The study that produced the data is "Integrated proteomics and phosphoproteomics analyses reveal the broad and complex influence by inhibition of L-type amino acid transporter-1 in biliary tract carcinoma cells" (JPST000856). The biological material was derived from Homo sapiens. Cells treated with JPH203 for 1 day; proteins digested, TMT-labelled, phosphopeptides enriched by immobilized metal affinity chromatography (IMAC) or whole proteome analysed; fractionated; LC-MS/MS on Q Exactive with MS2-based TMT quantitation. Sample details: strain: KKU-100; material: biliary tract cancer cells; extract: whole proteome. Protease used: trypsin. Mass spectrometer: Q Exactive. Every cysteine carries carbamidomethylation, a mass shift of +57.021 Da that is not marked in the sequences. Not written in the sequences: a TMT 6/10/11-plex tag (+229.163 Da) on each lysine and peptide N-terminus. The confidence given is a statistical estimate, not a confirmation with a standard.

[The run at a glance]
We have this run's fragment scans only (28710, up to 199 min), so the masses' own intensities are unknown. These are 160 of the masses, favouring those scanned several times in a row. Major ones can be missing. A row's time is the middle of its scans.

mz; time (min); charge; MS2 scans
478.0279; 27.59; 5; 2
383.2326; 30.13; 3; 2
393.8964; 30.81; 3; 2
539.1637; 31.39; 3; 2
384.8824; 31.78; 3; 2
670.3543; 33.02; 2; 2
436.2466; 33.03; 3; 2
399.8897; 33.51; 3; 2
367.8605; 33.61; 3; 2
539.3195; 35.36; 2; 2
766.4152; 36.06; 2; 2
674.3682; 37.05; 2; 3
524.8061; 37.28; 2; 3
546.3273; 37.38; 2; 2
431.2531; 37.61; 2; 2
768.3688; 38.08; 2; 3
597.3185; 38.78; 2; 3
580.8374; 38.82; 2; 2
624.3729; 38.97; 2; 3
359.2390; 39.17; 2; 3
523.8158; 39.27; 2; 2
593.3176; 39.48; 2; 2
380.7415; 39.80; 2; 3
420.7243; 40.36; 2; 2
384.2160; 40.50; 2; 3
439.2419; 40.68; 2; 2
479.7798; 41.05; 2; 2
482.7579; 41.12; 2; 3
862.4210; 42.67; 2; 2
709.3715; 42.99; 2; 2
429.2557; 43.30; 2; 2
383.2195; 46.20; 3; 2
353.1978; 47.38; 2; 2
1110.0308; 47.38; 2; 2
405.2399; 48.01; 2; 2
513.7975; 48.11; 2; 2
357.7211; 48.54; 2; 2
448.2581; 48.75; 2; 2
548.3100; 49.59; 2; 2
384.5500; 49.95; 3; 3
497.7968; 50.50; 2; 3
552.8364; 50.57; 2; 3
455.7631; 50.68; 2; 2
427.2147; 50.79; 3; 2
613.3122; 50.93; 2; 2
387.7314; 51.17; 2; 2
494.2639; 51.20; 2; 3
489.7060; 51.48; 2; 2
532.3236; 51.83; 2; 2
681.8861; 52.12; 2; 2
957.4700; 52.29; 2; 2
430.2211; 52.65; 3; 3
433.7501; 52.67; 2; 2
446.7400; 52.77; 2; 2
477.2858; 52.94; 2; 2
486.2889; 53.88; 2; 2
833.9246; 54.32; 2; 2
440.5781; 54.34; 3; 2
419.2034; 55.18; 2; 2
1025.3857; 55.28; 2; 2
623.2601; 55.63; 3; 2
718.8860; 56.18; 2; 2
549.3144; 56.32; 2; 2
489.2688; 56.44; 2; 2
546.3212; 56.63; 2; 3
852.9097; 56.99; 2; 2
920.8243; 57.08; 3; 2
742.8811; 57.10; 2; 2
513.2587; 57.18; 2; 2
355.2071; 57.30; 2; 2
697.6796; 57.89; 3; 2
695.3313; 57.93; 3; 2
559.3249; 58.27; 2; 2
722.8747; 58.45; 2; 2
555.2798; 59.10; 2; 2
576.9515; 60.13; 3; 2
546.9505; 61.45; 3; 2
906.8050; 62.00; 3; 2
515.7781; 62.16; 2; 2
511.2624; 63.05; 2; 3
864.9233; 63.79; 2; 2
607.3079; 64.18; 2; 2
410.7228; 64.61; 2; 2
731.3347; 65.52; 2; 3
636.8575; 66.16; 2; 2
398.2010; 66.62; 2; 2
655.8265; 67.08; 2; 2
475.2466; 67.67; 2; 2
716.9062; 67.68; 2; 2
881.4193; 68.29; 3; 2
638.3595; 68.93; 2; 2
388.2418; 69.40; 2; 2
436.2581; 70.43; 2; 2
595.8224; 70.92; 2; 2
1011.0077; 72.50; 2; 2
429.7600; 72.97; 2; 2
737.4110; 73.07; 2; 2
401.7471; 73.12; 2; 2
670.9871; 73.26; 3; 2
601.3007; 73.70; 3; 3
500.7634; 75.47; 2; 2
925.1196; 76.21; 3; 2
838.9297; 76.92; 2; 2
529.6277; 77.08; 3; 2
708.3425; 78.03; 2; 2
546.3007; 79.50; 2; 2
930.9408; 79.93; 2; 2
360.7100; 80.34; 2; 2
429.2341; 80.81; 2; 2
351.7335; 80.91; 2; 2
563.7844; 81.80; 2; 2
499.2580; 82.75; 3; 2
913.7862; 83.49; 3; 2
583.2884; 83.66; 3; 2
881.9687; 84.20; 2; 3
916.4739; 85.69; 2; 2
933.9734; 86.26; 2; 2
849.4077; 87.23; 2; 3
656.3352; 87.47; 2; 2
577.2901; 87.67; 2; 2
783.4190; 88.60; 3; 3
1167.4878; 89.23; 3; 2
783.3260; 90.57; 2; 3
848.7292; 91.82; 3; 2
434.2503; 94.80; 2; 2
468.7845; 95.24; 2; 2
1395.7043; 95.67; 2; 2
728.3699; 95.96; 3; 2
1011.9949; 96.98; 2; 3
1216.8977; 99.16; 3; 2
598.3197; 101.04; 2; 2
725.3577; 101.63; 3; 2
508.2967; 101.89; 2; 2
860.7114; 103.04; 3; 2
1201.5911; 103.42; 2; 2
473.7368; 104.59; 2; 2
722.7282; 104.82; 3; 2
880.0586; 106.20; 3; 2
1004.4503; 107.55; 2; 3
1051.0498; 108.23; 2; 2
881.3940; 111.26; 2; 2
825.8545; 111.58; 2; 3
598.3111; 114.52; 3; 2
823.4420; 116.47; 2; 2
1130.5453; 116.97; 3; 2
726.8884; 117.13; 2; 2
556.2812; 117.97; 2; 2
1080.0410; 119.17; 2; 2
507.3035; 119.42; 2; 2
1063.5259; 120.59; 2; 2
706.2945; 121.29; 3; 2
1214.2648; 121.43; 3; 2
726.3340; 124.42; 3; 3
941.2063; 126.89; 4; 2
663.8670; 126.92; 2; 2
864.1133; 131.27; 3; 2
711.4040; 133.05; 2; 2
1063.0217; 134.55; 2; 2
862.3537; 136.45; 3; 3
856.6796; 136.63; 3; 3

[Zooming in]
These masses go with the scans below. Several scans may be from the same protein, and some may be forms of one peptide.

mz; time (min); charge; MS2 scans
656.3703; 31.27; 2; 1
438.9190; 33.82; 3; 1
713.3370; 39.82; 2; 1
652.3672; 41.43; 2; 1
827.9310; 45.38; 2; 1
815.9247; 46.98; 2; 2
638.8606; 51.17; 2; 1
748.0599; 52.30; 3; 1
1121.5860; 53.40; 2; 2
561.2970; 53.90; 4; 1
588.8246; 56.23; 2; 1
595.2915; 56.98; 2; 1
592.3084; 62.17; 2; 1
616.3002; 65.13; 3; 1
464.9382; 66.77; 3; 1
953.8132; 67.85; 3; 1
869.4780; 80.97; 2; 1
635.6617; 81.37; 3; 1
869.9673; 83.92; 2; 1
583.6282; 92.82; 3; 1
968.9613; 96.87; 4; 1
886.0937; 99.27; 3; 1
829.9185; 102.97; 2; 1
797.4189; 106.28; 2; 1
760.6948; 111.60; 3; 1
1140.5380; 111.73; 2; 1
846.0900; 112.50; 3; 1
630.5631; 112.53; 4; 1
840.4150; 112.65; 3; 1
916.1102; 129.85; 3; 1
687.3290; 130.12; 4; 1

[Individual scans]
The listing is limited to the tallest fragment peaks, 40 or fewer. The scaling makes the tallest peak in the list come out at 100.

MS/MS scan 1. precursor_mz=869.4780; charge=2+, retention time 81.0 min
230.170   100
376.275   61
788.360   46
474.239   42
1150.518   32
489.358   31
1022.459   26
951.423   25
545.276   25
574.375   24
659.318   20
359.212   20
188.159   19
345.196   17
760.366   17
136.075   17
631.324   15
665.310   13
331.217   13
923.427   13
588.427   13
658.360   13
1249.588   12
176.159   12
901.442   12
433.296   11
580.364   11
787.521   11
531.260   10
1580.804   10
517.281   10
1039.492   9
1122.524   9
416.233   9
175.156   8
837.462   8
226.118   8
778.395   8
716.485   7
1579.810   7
Top hit: EDGQEYAQVIK 99%
Ions assigned: 136.075 immonium Y, 230.170 intact tag, 331.217 a1, 359.212 b1, 376.275 y1, 474.239 b2, 489.358 y2, 531.260 b3, 588.427 y3, 631.324 a4, 659.318 b4, 716.485 y4, 760.366 a5, 787.521 y5, 788.360 b5, 923.427 a6, 951.423 b6, 1022.459 b7, 1122.524 a8, 1150.518 b8, 1249.588 b9

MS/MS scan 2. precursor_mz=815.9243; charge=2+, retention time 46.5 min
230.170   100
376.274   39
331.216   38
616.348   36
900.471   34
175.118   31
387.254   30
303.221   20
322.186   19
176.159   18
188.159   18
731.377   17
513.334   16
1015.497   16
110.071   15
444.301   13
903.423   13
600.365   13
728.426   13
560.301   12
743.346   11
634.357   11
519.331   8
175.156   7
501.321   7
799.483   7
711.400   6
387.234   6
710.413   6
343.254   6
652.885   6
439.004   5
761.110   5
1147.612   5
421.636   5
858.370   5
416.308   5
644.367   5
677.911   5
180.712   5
Top hit: TIGN[+0.9840]N[+0.9840]GDQSHK 99%
Ions assigned: 110.071 immonium H, 230.170 intact tag, 303.221 a1, 331.216 b1, 376.274 y1, 416.308 a2, 444.301 b2, 501.321 b3, 513.334 y2, 600.365 y3, 616.348 b4, 710.413 y4-H2O, 711.400 y4-NH3, 728.426 y4, 731.377 b5, 900.471 y6, 903.423 b7, 1015.497 y7

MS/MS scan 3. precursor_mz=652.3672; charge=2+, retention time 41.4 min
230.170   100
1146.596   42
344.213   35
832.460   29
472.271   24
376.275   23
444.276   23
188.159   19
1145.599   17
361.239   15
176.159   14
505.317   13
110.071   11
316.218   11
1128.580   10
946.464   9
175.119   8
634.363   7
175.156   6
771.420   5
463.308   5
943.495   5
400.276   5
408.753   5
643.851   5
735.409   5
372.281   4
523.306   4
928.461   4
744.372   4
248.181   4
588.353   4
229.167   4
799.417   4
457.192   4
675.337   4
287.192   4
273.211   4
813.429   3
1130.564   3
Top hit: NQPTEEK 99%
Ions assigned: 230.170 intact tag, 316.218 a1, 344.213 b1, 376.275 y1, 444.276 a2, 457.192 int PTEE, 472.271 b2, 505.317 y2, 634.363 y3, 643.851 precursor-NH3++, 735.409 y4, 771.420 a5, 799.417 b5, 832.460 y5, 928.461 b6, 943.495 y6-NH3

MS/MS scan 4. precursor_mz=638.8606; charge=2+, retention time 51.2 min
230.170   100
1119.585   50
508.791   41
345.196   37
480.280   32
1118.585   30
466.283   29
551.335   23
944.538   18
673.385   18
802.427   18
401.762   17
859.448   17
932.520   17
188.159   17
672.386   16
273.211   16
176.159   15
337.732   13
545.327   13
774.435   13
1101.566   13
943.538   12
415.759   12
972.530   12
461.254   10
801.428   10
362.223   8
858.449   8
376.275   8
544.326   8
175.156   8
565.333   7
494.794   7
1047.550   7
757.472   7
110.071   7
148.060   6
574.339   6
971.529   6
Top hit: DKQEGIE 50%
Ions assigned: 148.060 y1, 230.170 intact tag, 345.196 b1, 480.280 b4++, 508.791 b5++, 565.333 b6++, 932.520 y6

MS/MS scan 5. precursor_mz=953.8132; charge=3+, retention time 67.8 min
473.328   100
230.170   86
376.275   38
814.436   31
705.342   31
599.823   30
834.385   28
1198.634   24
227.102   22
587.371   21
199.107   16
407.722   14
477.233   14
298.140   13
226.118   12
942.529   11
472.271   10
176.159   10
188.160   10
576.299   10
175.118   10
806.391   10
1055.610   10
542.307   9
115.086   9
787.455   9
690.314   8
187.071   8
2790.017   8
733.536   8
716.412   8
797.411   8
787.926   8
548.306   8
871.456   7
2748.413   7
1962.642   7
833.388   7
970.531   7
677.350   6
Top hit: RAQGGDGVLDATGEEANSNAENPK with an M+1 precursor 80%; alternatively RAQGGDGVLDATGEEANSN[+0.9840]AENPK 5%
Deamidation and a 13C precursor both add about 1 Da.
Ions assigned under the best match: 187.071 int DA, 230.170 intact tag, 376.275 y1, 407.722 b6++, 473.328 y2, 542.307 b9++, 587.371 y3, 599.823 b10++, 677.350 b12-NH3++, 716.412 y4, 787.455 y5, 797.411 b6-NH3, 814.436 b6, 871.456 b7, 942.529 a8, 970.531 b8, 1198.634 b10

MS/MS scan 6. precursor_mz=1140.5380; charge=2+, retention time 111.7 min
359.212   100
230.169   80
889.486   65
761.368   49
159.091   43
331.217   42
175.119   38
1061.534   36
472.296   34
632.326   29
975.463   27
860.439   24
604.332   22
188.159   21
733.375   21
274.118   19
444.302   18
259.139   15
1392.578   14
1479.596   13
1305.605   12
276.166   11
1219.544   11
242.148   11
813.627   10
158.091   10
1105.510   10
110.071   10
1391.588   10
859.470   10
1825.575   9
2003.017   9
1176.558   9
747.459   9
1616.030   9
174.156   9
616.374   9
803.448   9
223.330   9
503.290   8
Top hit: ELCEVDEDGDSWLQVTR 99%
Ions assigned: 158.091 y1-NH3, 159.091 immonium W, 175.119 y1, 230.169 intact tag, 242.148 int LQ, 259.139 y2-NH3, 274.118 int SW, 276.166 y2, 331.217 a1, 359.212 b1, 444.302 a2, 472.296 b2, 503.290 y4, 604.332 a3, 616.374 y5, 632.326 b3, 733.375 a4, 761.368 b4, 860.439 b5, 889.486 y7, 975.463 b6, 1061.534 y9, 1176.558 y10, 1305.605 y11, 1391.588 b10

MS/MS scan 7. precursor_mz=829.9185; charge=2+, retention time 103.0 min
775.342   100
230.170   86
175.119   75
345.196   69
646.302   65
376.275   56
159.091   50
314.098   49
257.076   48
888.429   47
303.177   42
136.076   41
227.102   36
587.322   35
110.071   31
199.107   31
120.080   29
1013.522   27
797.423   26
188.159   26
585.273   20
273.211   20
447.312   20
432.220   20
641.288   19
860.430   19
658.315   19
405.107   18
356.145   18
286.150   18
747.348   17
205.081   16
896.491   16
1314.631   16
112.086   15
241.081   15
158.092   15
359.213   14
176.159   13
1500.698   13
Top hit: DWDEIIPEEQR 99%
Ions assigned: 112.086 immonium R-NH3, 158.092 y1-NH3, 159.091 immonium W, 175.119 y1, 199.107 int PE-CO, 227.102 int PE, 230.170 intact tag, 286.150 y2-NH3, 303.177 y2, 345.196 b1, 356.145 int PEE, 432.220 y3, 641.288 y5-NH3, 646.302 b3, 658.315 y5, 747.348 a4, 775.342 b4, 860.430 a5, 888.429 b5, 1013.522 y8, 1314.631 y10

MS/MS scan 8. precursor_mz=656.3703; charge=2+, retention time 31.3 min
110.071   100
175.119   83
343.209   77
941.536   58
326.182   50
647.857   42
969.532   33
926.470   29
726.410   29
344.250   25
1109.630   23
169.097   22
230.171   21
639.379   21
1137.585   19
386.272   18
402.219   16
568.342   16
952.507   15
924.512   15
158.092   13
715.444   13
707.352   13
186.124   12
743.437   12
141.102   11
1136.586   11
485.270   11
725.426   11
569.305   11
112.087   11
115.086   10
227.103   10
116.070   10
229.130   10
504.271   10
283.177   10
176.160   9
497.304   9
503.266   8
Top hit: RGAAASPEPAR 90%
Ions assigned: 112.087 immonium R-NH3, 141.102 int PA-CO, 158.092 y1-NH3, 169.097 int PA, 175.119 y1, 227.103 int PE, 229.130 y2-NH3, 230.171 intact tag, 326.182 y3-NH3, 343.209 y3, 386.272 b1, 485.270 b8++, 497.304 b3-NH3, 568.342 b4-NH3, 569.305 y5, 639.379 b5-NH3, 647.857 precursor-NH3++, 715.444 a6, 725.426 b6-H2O, 726.410 b6-NH3, 743.437 b6, 926.470 y10, 941.536 a8, 952.507 b8-NH3, 969.532 b8

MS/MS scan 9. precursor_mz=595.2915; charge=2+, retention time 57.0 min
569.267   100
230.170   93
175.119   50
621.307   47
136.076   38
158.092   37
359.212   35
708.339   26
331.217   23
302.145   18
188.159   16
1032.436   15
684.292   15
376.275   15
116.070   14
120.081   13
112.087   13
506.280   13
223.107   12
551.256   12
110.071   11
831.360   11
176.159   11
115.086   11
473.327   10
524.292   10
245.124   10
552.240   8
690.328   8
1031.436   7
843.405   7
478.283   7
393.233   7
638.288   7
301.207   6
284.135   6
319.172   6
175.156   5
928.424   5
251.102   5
Top hit: EFN[+0.9840]SYGSR 90%
Ions assigned: 112.087 immonium R-NH3, 120.081 immonium F, 136.076 immonium Y, 158.092 y1-NH3, 175.119 y1, 223.107 int SY-CO, 230.170 intact tag, 245.124 y2-NH3, 251.102 int SY, 302.145 y3-NH3, 319.172 y3, 331.217 a1, 359.212 b1, 478.283 a2, 506.280 b2, 551.256 y5-H2O, 552.240 y5-NH3, 569.267 y5, 621.307 b3, 684.292 y6, 690.328 b4-H2O, 708.339 b4, 831.360 y7, 928.424 b6

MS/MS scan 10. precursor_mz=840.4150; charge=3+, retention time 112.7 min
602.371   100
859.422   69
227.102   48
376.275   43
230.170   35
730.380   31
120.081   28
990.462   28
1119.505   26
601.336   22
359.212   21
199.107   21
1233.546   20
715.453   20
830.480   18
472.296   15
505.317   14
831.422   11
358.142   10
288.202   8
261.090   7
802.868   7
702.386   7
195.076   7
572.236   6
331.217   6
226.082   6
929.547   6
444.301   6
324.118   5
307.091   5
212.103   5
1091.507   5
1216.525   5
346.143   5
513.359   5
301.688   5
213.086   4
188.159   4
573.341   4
Top hit: EIEEEMENPEMVDLPEK 99%
Ions assigned: 199.107 int PE-CO, 212.103 int NP, 227.102 int PE, 230.170 intact tag, 261.090 int EM, 301.688 y3++, 331.217 a1, 346.143 int MVD, 358.142 int PEM, 359.212 b1, 376.275 y1, 444.301 a2, 472.296 b2, 505.317 y2, 572.236 int PEMVD, 573.341 a3, 601.336 b3, 602.371 y3, 702.386 a4, 715.453 y4, 730.380 b4, 830.480 y5, 831.422 a5, 859.422 b5, 929.547 y6, 990.462 b6, 1091.507 a7, 1119.505 b7, 1216.525 b8-NH3, 1233.546 b8

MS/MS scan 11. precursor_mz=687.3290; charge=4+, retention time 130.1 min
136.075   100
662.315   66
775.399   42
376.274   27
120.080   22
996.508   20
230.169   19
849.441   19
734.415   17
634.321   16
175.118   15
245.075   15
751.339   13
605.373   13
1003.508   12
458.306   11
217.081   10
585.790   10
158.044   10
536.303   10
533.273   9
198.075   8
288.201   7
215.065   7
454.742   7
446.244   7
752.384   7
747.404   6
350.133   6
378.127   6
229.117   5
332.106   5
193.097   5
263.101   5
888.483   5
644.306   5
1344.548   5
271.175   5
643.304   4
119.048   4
Top hit: SESELIDELSEDFDRSECK 90%
Ions assigned: 120.080 immonium F, 217.081 int ES, 229.117 int ID, 230.169 intact tag, 245.075 int DE, 263.101 int DF, 332.106 int SED, 376.274 y1, 378.127 int DFD, 446.244 b2, 454.742 y5++, 533.273 b3, 536.303 y2, 585.790 y7++, 634.321 a4, 643.304 y8++, 644.306 b4-H2O, 662.315 b4, 747.404 a5, 751.339 y10++, 752.384 y4, 775.399 b5, 888.483 b6, 1003.508 b7

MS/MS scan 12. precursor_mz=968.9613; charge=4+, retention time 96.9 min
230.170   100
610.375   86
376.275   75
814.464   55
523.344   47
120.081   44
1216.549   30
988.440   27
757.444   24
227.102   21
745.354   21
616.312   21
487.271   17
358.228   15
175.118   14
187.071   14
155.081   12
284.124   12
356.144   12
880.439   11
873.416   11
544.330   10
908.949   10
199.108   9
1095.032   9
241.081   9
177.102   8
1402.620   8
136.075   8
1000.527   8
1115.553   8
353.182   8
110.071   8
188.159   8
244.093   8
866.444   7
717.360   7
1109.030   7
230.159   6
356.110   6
Top hit: QEEEQDLDGEKGPSSEGPEEEDGEGFSFK 99%
Ions assigned: 120.081 immonium F, 155.081 int GP, 187.071 int GE, 199.108 int PE-CO, 227.102 int PE, 230.170 intact tag, 244.093 int QD, 284.124 int EGP, 356.144 int PEE, 358.228 b1, 376.275 y1, 487.271 b2, 523.344 y2, 544.330 int GEK, 610.375 y3, 616.312 b3, 717.360 a4, 745.354 b4, 757.444 y4, 814.464 y5, 873.416 b5, 880.439 b11++, 908.949 b12++, 988.440 b6, 1000.527 y7, 1109.030 b16++, 1115.553 y8, 1216.549 b8, 1402.620 b10

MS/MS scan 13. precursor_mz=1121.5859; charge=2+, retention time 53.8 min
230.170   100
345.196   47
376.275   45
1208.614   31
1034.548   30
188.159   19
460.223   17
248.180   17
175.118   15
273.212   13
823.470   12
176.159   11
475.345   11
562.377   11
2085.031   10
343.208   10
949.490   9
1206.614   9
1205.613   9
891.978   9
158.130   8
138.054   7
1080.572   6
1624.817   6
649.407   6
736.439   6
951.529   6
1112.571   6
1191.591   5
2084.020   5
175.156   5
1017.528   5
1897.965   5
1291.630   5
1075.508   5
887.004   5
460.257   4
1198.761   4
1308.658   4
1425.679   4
Top hit: N[+0.9840]DKSEEEQSSSSVK 99%
Ions assigned: 230.170 intact tag, 345.196 b1, 376.275 y1, 460.223 b2, 475.345 y2, 562.377 y3, 649.407 y4, 736.439 y5, 823.470 y6, 891.978 y12++, 949.490 y13++, 951.529 y7, 1080.572 y8, 1112.571 precursor-H2O++, 1291.630 b7, 1425.679 y11, 1897.965 y13

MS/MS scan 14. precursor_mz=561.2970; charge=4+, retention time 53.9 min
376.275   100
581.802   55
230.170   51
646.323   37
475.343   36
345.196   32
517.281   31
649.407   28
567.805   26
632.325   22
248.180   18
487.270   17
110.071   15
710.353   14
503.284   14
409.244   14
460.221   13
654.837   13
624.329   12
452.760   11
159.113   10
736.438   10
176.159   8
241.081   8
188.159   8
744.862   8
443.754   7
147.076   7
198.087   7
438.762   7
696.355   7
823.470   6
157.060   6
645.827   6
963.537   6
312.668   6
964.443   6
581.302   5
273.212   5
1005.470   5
The same neutral mass as scan 13, at another charge and at about the same time. Shared peaks include that scan's b1, b2, y1, y2, y4, y5 and y6.
Top hit: N[+0.9840]DKSEEEQSSSSVK 99%
Ions assigned: 230.170 intact tag, 345.196 b1, 376.275 y1, 409.244 b3++, 443.754 b4-H2O++, 452.760 b4++, 460.221 b2, 475.343 y2, 517.281 b5++, 581.802 b6++, 646.323 b7++, 649.407 y4, 710.353 b8++, 736.438 y5, 744.862 b9-H2O++, 823.470 y6

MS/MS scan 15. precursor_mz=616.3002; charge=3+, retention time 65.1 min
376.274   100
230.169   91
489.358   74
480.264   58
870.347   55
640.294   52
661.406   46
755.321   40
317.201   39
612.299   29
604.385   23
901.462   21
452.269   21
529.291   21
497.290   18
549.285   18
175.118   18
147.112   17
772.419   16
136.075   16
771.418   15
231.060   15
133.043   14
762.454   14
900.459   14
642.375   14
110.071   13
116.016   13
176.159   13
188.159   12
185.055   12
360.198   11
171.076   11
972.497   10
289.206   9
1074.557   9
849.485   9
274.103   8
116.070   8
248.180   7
Top hit: SYCN[+0.9840]DQSTGDIK 99%
Ions assigned: 133.043 immonium C(cam), 136.075 immonium Y, 230.169 intact tag, 231.060 int N[+0.9840]D, 274.103 int TGD, 289.206 a1, 317.201 b1, 376.274 y1, 452.269 a2, 480.264 b2, 489.358 y2, 604.385 y3, 612.299 a3, 640.294 b3, 661.406 y4, 755.321 b4, 762.454 y5, 849.485 y6, 870.347 b5, 1074.557 y8-H2O

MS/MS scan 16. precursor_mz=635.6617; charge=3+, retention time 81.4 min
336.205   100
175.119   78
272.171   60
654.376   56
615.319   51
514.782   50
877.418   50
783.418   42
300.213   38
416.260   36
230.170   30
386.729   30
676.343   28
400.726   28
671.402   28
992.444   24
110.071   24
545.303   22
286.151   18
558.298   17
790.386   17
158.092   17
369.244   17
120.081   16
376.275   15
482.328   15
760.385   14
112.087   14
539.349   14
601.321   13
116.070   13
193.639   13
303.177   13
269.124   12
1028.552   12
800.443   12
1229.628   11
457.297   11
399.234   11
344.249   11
Top hit: RIGDELDSNMELQR 99%
Ions assigned: 112.087 immonium R-NH3, 158.092 y1-NH3, 175.119 y1, 193.639 b1++, 230.170 intact tag, 286.151 y2-NH3, 303.177 y2, 336.205 b4++, 399.234 y3-NH3, 400.726 b5++, 416.260 y3, 482.328 b2-NH3, 514.782 b7++, 539.349 b3-NH3, 545.303 y4, 558.298 b8++, 615.319 b9++, 654.376 b4-NH3, 671.402 b4, 676.343 y5, 783.418 b5-NH3, 790.386 y6, 800.443 b5, 877.418 y7, 992.444 y8, 1028.552 b7, 1229.628 b9

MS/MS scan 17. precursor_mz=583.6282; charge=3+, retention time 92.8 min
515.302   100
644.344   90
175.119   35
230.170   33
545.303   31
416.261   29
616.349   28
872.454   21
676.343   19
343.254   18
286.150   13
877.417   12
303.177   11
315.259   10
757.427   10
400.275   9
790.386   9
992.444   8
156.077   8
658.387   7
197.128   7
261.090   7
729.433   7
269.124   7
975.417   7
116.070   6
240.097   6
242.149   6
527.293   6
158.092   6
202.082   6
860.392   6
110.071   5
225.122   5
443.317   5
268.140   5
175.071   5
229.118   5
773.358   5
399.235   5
Against scan 16, this peptide measures about 156.10 Da lighter. Recurring here: scan 16's y1, y2, y3, y4, y5, y6, y7 and y8. Moved by the same mass: that scan's b4 to 515.302 (b3 here), b5 to 644.344 (b4 here), b7 to 872.454 (b6 here).
Top hit: IGDELDSNMELQR 99%
Ions assigned: 158.092 y1-NH3, 175.119 y1, 202.082 int SN, 229.118 int LD, 230.170 intact tag, 242.149 int LQ, 261.090 int ME, 286.150 y2-NH3, 303.177 y2, 315.259 a1, 343.254 b1, 399.235 y3-NH3, 400.275 b2, 416.261 y3, 515.302 b3, 527.293 y4-H2O, 545.303 y4, 616.349 a4, 644.344 b4, 676.343 y5, 729.433 a5, 757.427 b5, 773.358 y6-NH3, 790.386 y6, 860.392 y7-NH3, 872.454 b6, 877.417 y7, 975.417 y8-NH3, 992.444 y8

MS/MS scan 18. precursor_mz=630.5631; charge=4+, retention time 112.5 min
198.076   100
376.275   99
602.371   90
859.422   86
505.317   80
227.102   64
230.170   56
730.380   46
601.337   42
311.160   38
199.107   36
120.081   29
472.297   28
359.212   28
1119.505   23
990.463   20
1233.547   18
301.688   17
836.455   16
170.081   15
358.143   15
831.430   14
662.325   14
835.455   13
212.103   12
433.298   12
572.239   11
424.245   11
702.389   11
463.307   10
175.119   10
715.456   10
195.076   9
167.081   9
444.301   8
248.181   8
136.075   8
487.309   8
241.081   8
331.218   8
Same neutral mass as scan 10, at another charge and at about the same time. Shared peaks include that scan's b6, b7, b8, y1, y2, y3, y3++ and y4.
Top hit: EIEEEMENPEMVDLPEK 99%
Ions assigned: 199.107 int PE-CO, 212.103 int NP, 227.102 int PE, 230.170 intact tag, 301.688 y3++, 331.218 a1, 358.143 int PEM, 359.212 b1, 376.275 y1, 444.301 a2, 472.297 b2, 487.309 y2-H2O, 505.317 y2, 572.239 int PEMVD, 601.337 b3, 602.371 y3, 702.389 a4, 715.456 y4, 730.380 b4, 831.430 a5, 859.422 b5, 990.463 b6, 1119.505 b7, 1233.547 b8

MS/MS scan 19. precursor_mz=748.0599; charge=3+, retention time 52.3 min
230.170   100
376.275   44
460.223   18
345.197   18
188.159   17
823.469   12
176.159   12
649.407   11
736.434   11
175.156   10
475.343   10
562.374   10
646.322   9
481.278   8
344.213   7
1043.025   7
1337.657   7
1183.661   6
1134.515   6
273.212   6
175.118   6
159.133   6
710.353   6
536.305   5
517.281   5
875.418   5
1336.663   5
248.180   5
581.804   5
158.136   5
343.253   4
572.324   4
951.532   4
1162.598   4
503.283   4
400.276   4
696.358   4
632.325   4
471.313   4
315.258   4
The same neutral mass as scan 13, at another charge. The peaks in common include that scan's b2, y1, y2, y3, y4, y5, y6 and y7.
Top hit: N[+0.9840]DKSEEEQSSSSVK 98%
Ions assigned: 230.170 intact tag, 345.197 b1, 376.275 y1, 460.223 b2, 475.343 y2, 517.281 b5++, 562.374 y3, 581.804 b6++, 646.322 b7++, 649.407 y4, 710.353 b8++, 736.434 y5, 823.469 y6, 875.418 b12-H2O++, 951.532 y7, 1162.598 b6

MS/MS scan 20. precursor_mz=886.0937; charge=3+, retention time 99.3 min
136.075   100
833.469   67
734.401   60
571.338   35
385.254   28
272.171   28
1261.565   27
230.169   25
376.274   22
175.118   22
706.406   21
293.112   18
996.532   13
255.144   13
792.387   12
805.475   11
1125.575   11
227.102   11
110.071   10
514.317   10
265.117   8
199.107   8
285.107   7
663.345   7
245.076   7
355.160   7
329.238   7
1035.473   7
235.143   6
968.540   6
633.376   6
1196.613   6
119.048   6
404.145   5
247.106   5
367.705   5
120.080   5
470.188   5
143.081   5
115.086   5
Top hit: VGQGYVYEAAQPEQDEYDIPR 99%
Ions assigned: 115.086 int AA-CO, 136.075 immonium Y, 143.081 int AA, 175.118 y1, 199.107 int PE-CO, 227.102 int PE, 230.169 intact tag, 245.076 int DE, 255.144 y2-NH3, 265.117 int YE-CO, 272.171 y2, 293.112 int YE, 329.238 b1, 355.160 int QPE, 385.254 y3, 470.188 int PEQD, 514.317 b3, 571.338 b4, 663.345 y5, 706.406 a5, 734.401 b5, 792.387 y6, 805.475 a6, 833.469 b6, 968.540 a7, 996.532 b7, 1035.473 y8, 1125.575 b8, 1196.613 b9, 1261.565 y10

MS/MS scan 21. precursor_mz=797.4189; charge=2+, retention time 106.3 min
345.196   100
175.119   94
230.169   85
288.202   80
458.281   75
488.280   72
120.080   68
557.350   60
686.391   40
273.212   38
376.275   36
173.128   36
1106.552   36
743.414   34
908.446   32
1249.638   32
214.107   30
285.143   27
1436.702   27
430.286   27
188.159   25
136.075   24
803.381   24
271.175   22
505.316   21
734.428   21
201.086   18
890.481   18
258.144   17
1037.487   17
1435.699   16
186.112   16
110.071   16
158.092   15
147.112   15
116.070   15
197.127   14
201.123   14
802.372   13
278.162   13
Top hit: DLVEGFTDAEIR 99%
Ions assigned: 120.080 immonium F, 158.092 y1-NH3, 175.119 y1, 201.086 int AE, 230.169 intact tag, 271.175 y2-NH3, 288.202 y2, 345.196 b1, 430.286 a2, 458.281 b2, 488.280 y4, 557.350 b3, 686.391 b4, 743.414 b5, 890.481 b6, 908.446 y8, 1037.487 y9, 1106.552 b8, 1249.638 y11

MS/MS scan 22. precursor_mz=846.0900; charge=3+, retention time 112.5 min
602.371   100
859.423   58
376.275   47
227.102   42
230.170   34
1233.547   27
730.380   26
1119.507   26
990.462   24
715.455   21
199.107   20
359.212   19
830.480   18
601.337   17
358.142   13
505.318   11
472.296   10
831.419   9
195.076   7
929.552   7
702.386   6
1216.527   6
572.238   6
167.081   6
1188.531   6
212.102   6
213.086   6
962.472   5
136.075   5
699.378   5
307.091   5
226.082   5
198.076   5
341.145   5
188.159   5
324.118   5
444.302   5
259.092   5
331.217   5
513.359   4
Top hit: EIEEEMENPEM[+15.9949]VDLPEK with an M+1 precursor 85%
Ions assigned: 199.107 int PE-CO, 212.102 int NP, 227.102 int PE, 230.170 intact tag, 259.092 int EE, 331.217 a1, 341.145 int ENP, 359.212 b1, 376.275 y1, 444.302 a2, 472.296 b2, 505.318 y2, 601.337 b3, 602.371 y3, 702.386 a4, 715.455 y4, 730.380 b4, 830.480 y5, 859.423 b5, 929.552 y6, 962.472 a6, 990.462 b6, 1119.507 b7, 1216.527 b8-NH3, 1233.547 b8

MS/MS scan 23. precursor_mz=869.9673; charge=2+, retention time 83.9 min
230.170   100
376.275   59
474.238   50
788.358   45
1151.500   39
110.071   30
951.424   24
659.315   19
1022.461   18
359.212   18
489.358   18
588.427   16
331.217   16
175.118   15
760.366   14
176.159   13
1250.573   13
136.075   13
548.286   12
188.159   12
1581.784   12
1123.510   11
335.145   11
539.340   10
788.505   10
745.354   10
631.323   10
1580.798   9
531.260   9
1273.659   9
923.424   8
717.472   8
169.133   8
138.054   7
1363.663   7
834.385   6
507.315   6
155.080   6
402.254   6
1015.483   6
Compared with scan 1, this peptide measures about 0.98 Da heavier. Recurring here: that scan's b3, b4, b5, b6, b7, y1, y2 and y3. Moved by the same mass: scan 1's b8 to 1151.500, b9 to 1250.573, y4 to 717.472, y5 to 788.505.
Top hit: EDGQEYAQ[+0.9840]VIK 99%
Ions assigned: 136.075 immonium Y, 230.170 intact tag, 331.217 a1, 359.212 b1, 376.275 y1, 474.238 b2, 489.358 y2, 531.260 b3, 588.427 y3, 631.323 a4, 659.315 b4, 717.472 y4, 760.366 a5, 788.358 b5, 788.505 y5, 923.424 a6, 951.424 b6, 1022.461 b7, 1123.510 a8, 1151.500 b8, 1250.573 b9, 1363.663 b10

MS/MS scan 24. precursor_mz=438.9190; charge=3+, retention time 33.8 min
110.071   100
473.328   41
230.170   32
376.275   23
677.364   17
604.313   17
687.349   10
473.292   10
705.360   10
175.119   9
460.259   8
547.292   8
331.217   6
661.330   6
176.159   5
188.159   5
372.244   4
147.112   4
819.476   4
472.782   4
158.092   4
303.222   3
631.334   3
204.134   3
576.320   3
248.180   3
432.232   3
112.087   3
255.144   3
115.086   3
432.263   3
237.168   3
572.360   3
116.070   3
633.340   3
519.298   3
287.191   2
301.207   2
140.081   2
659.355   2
Top hit: TESGTHPK 99%
Ions assigned: 110.071 immonium H, 230.170 intact tag, 237.168 y2++, 303.222 a1, 331.217 b1, 376.275 y1, 432.263 a2, 460.259 b2, 473.328 y2, 519.298 a3, 547.292 b3, 576.320 a4, 604.313 b4, 677.364 a5, 687.349 b5-H2O, 705.360 b5

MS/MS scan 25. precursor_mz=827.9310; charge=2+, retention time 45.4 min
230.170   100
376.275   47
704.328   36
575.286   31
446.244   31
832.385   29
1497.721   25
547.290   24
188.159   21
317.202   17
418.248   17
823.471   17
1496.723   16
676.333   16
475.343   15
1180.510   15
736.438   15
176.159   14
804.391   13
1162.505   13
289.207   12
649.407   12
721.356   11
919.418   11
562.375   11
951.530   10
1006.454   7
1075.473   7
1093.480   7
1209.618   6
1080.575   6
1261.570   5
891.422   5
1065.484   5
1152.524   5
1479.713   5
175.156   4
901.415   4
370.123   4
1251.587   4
Relative to scan 13, the neutral mass is about 587.31 Da lighter. The peaks in common include scan 13's y1, y2, y3, y4, y5, y6, y7 and y8. Shifted by that mass: scan 13's b7 to 704.328 (b4 here).
Top hit: SEEEQSSSSVK 99%
Ions assigned: 230.170 intact tag, 289.207 a1, 317.202 b1, 376.275 y1, 418.248 a2, 446.244 b2, 475.343 y2, 547.290 a3, 562.375 y3, 575.286 b3, 649.407 y4, 676.333 a4, 704.328 b4, 736.438 y5, 804.391 a5, 823.471 y6, 832.385 b5, 891.422 a6, 901.415 b6-H2O, 919.418 b6, 951.530 y7, 1006.454 b7, 1065.484 a8, 1075.473 b8-H2O, 1080.575 y8, 1093.480 b8, 1152.524 a9, 1162.505 b9-H2O, 1180.510 b9, 1209.618 y9, 1261.570 b10-H2O

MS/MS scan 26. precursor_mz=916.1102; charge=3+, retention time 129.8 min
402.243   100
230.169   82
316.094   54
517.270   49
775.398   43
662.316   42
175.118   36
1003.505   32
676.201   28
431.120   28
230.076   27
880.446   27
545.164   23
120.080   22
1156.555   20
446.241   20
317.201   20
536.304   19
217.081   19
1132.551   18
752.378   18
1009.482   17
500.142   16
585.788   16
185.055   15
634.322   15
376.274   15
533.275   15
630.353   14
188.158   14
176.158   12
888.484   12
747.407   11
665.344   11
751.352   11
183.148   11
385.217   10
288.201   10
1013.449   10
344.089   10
Same neutral mass as scan 11, at another charge and at about the same time. Shared peaks include that scan's b4, b5, b6, b7, y1, y2, y4 and y7++.
Top hit: SESELIDELSEDFDRSECK 99%
Ions assigned: 120.080 immonium F, 230.169 intact tag, 317.201 b1, 376.274 y1, 446.241 b2, 533.275 b3, 536.304 y2, 585.788 y7++, 634.322 a4, 662.316 b4, 665.344 y3, 747.407 a5, 752.378 y4, 775.398 b5, 888.484 b6, 1003.505 b7, 1132.551 b8

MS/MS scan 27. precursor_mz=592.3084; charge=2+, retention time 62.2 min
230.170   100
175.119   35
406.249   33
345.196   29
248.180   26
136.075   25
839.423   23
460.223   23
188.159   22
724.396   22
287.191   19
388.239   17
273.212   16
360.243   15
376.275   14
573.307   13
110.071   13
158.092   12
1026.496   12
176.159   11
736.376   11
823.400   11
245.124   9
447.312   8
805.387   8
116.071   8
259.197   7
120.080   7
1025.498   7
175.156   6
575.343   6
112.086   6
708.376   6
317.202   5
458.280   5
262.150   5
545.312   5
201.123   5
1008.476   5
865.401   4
Top hit: N[+0.9840]DIYSVSR 90%
Ions assigned: 112.086 immonium R-NH3, 136.075 immonium Y, 158.092 y1-NH3, 175.119 y1, 230.170 intact tag, 245.124 y2-NH3, 262.150 y2, 317.202 a1, 345.196 b1, 460.223 b2, 545.312 a3, 573.307 b3, 708.376 a4, 724.396 y6, 736.376 b4, 805.387 b5-H2O, 823.400 b5, 839.423 y7

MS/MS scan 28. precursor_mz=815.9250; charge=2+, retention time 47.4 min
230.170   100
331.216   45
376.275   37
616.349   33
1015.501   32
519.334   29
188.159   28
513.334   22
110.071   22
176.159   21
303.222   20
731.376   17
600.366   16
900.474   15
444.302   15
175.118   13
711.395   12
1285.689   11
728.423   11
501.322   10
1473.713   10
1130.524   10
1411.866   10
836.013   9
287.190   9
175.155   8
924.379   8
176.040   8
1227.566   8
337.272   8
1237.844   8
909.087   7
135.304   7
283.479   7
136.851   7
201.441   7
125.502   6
Same precursor as scan 2. The peaks in common include that scan's b4, b5, y1, y2, y3, y4, y6 and y7.
Top hit: TIGN[+0.9840]N[+0.9840]GDQSHK 99%
Ions assigned: 110.071 immonium H, 230.170 intact tag, 303.222 a1, 331.216 b1, 376.275 y1, 444.302 b2, 501.322 b3, 513.334 y2, 600.366 y3, 616.349 b4, 711.395 y4-NH3, 728.423 y4, 731.376 b5, 900.474 y6, 1015.501 y7, 1130.524 y8

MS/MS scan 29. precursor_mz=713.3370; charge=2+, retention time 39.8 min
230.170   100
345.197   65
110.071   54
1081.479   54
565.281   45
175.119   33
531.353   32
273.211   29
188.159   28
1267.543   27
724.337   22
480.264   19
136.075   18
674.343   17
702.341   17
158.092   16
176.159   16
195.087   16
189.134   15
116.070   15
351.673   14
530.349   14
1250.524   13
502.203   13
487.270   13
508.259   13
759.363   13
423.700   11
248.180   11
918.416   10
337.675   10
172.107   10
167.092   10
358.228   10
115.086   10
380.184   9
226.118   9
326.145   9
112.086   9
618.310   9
Top hit: DYGHGSYGGQR 99%
Ions assigned: 110.071 immonium H, 112.086 immonium R-NH3, 136.075 immonium Y, 158.092 y1-NH3, 167.092 int GH-CO, 175.119 y1, 195.087 int GH, 230.170 intact tag, 345.197 b1, 380.184 b5++, 423.700 b6++, 480.264 a2, 508.259 b2, 565.281 b3, 674.343 a4, 702.341 b4, 724.337 y7, 759.363 b5, 918.416 y9, 1081.479 y10

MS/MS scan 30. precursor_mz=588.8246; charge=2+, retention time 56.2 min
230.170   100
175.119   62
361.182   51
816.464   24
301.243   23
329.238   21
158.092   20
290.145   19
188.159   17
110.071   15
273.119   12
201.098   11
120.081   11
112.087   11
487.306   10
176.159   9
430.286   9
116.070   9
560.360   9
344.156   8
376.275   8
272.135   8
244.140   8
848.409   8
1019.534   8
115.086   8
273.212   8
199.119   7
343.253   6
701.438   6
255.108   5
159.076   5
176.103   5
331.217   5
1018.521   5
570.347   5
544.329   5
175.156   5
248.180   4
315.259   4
Top hit: VTGTLDAN[+0.9840]R 99%
Ions assigned: 112.087 immonium R-NH3, 158.092 y1-NH3, 159.076 int TG, 175.119 y1, 230.170 intact tag, 272.135 y2-H2O, 273.119 y2-NH3, 290.145 y2, 301.243 a1, 329.238 b1, 344.156 y3-NH3, 361.182 y3, 430.286 b2, 487.306 b3, 570.347 b4-H2O, 701.438 b5, 816.464 b6, 848.409 y8

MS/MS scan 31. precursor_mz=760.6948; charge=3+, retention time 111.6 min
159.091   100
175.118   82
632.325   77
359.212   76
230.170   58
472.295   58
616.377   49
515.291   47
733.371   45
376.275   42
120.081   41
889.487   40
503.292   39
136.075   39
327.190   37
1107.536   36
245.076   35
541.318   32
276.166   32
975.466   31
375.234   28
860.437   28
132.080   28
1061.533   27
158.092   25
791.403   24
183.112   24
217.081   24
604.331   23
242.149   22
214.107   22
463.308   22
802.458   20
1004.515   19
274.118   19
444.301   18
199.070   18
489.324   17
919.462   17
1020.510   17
Same neutral mass as scan 6, at another charge and at about the same time. The peaks in common include scan 6's b5, b6, y1, y2, y4, y5, y7 and y9.
Top hit: ELCEVDEDGDSWLQVTR 99%
Ions assigned: 158.092 y1-NH3, 159.091 immonium W, 175.118 y1, 217.081 int DE-CO, 230.170 intact tag, 242.149 int LQ, 245.076 int DE, 274.118 int SW, 276.166 y2, 359.212 b1, 375.234 y3, 444.301 a2, 472.295 b2, 503.292 y4, 604.331 a3, 616.377 y5, 632.325 b3, 802.458 y6, 860.437 b5, 889.487 y7, 975.466 b6, 1004.515 y8, 1061.533 y9

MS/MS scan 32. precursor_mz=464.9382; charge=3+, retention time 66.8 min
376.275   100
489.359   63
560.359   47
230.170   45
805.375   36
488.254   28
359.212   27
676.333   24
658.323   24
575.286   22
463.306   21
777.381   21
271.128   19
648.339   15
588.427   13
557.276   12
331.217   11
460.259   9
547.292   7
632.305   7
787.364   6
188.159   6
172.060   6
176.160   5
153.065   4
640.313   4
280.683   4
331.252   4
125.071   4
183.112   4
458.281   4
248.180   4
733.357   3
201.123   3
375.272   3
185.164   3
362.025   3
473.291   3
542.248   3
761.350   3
Top hit: EESTEVLK 99%
Ions assigned: 230.170 intact tag, 331.217 a1, 359.212 b1, 376.275 y1, 460.259 a2, 488.254 b2, 489.359 y2, 547.292 a3, 557.276 b3-H2O, 575.286 b3, 588.427 y3, 648.339 a4, 658.323 b4-H2O, 676.333 b4, 777.381 a5, 787.364 b5-H2O, 805.375 b5

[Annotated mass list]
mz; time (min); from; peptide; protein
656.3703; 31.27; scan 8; RGAAASPEPAR; MXRA7
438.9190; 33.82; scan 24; TESGTHPK; SUPV3L1
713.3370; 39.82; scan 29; DYGHGSYGGQR; ZNF326
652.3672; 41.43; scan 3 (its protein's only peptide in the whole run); NQPTEEK; AGA (rests on one peptide)
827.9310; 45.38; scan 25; SEEEQSSSSVK; HNRNPC
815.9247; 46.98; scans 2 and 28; TIGN[+0.9840]N[+0.9840]GDQSHK; DHRS7
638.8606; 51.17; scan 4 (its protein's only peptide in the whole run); DKQEGIE (only a guess); POLR2J, if the peptide is right (rests on one peptide)
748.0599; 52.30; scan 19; N[+0.9840]DKSEEEQSSSSVK; HNRNPC
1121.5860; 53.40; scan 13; N[+0.9840]DKSEEEQSSSSVK; HNRNPC
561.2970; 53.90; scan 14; N[+0.9840]DKSEEEQSSSSVK; HNRNPC
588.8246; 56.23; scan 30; VTGTLDAN[+0.9840]R; FSCN1
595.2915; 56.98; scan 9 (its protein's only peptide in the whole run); EFN[+0.9840]SYGSR; ACO1 (rests on one peptide)
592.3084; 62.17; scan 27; N[+0.9840]DIYSVSR; SUPV3L1
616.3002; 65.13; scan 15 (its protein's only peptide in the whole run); SYCN[+0.9840]DQSTGDIK; HPRT1 (rests on one peptide)
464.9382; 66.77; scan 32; EESTEVLK; CAST
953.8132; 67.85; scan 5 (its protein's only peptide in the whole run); RAQGGDGVLDATGEEANSNAENPK with an M+1 precursor (uncertain); DHX57 (rests on one peptide)
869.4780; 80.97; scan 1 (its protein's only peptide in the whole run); EDGQEYAQVIK; EIF1AY (or a close relative) (rests on one peptide)
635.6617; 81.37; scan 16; RIGDELDSNMELQR; BAX
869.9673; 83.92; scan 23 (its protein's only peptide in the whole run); EDGQEYAQ[+0.9840]VIK; EIF1AY (or a close relative) (rests on one peptide)
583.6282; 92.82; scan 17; IGDELDSNMELQR; BAX
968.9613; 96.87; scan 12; QEEEQDLDGEKGPSSEGPEEEDGEGFSFK; MXRA7
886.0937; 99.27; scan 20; VGQGYVYEAAQPEQDEYDIPR; BCAR1
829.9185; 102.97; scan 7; DWDEIIPEEQR; CHD2
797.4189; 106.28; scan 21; DLVEGFTDAEIR; CHD2
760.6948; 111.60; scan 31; ELCEVDEDGDSWLQVTR; NUP188
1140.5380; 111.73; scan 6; ELCEVDEDGDSWLQVTR; NUP188
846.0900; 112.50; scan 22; EIEEEMENPEM[+15.9949]VDLPEK with an M+1 precursor; MTA1
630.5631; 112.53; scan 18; EIEEEMENPEMVDLPEK; MTA1
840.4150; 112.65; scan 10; EIEEEMENPEMVDLPEK; MTA1
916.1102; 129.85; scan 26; SESELIDELSEDFDRSECK; CAST
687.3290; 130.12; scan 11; SESELIDELSEDFDRSECK; CAST

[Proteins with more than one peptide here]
- Scans 7 and 21: 2 peptides of Chromodomain-helicase-DNA-binding protein 2 (CHD2, O14647). These scans cover residues 1042-1052 and 1126-1137 of its 1828 residues.
- Scans 8 and 12: 2 peptides of Matrix-remodeling-associated protein 7 (MXRA7, P84157). These scans cover residues 29-39 and 114-142 of its 204 residues.
- Scans 11, 26 and 32: 2 peptides of Calpastatin (CAST, P20810). These scans cover residues 254-261 and 364-382 of its 708 residues.
- Scans 13, 14, 19 and 25: 2 peptides of Heterogeneous nuclear ribonucleoproteins C1/C2 (HNRNPC, P07910). These scans cover residues 230-243 of its 306 residues.
- Scans 16 and 17: 2 peptides of Apoptosis regulator BAX (BAX, Q07812). These scans cover residues 65-78 of its 192 residues.
- Scans 24 and 27: 2 peptides of ATP-dependent RNA helicase SUPV3L1, mitochondrial (SUPV3L1, Q8IYB8). These scans cover residues 376-383 and 767-774 of its 786 residues.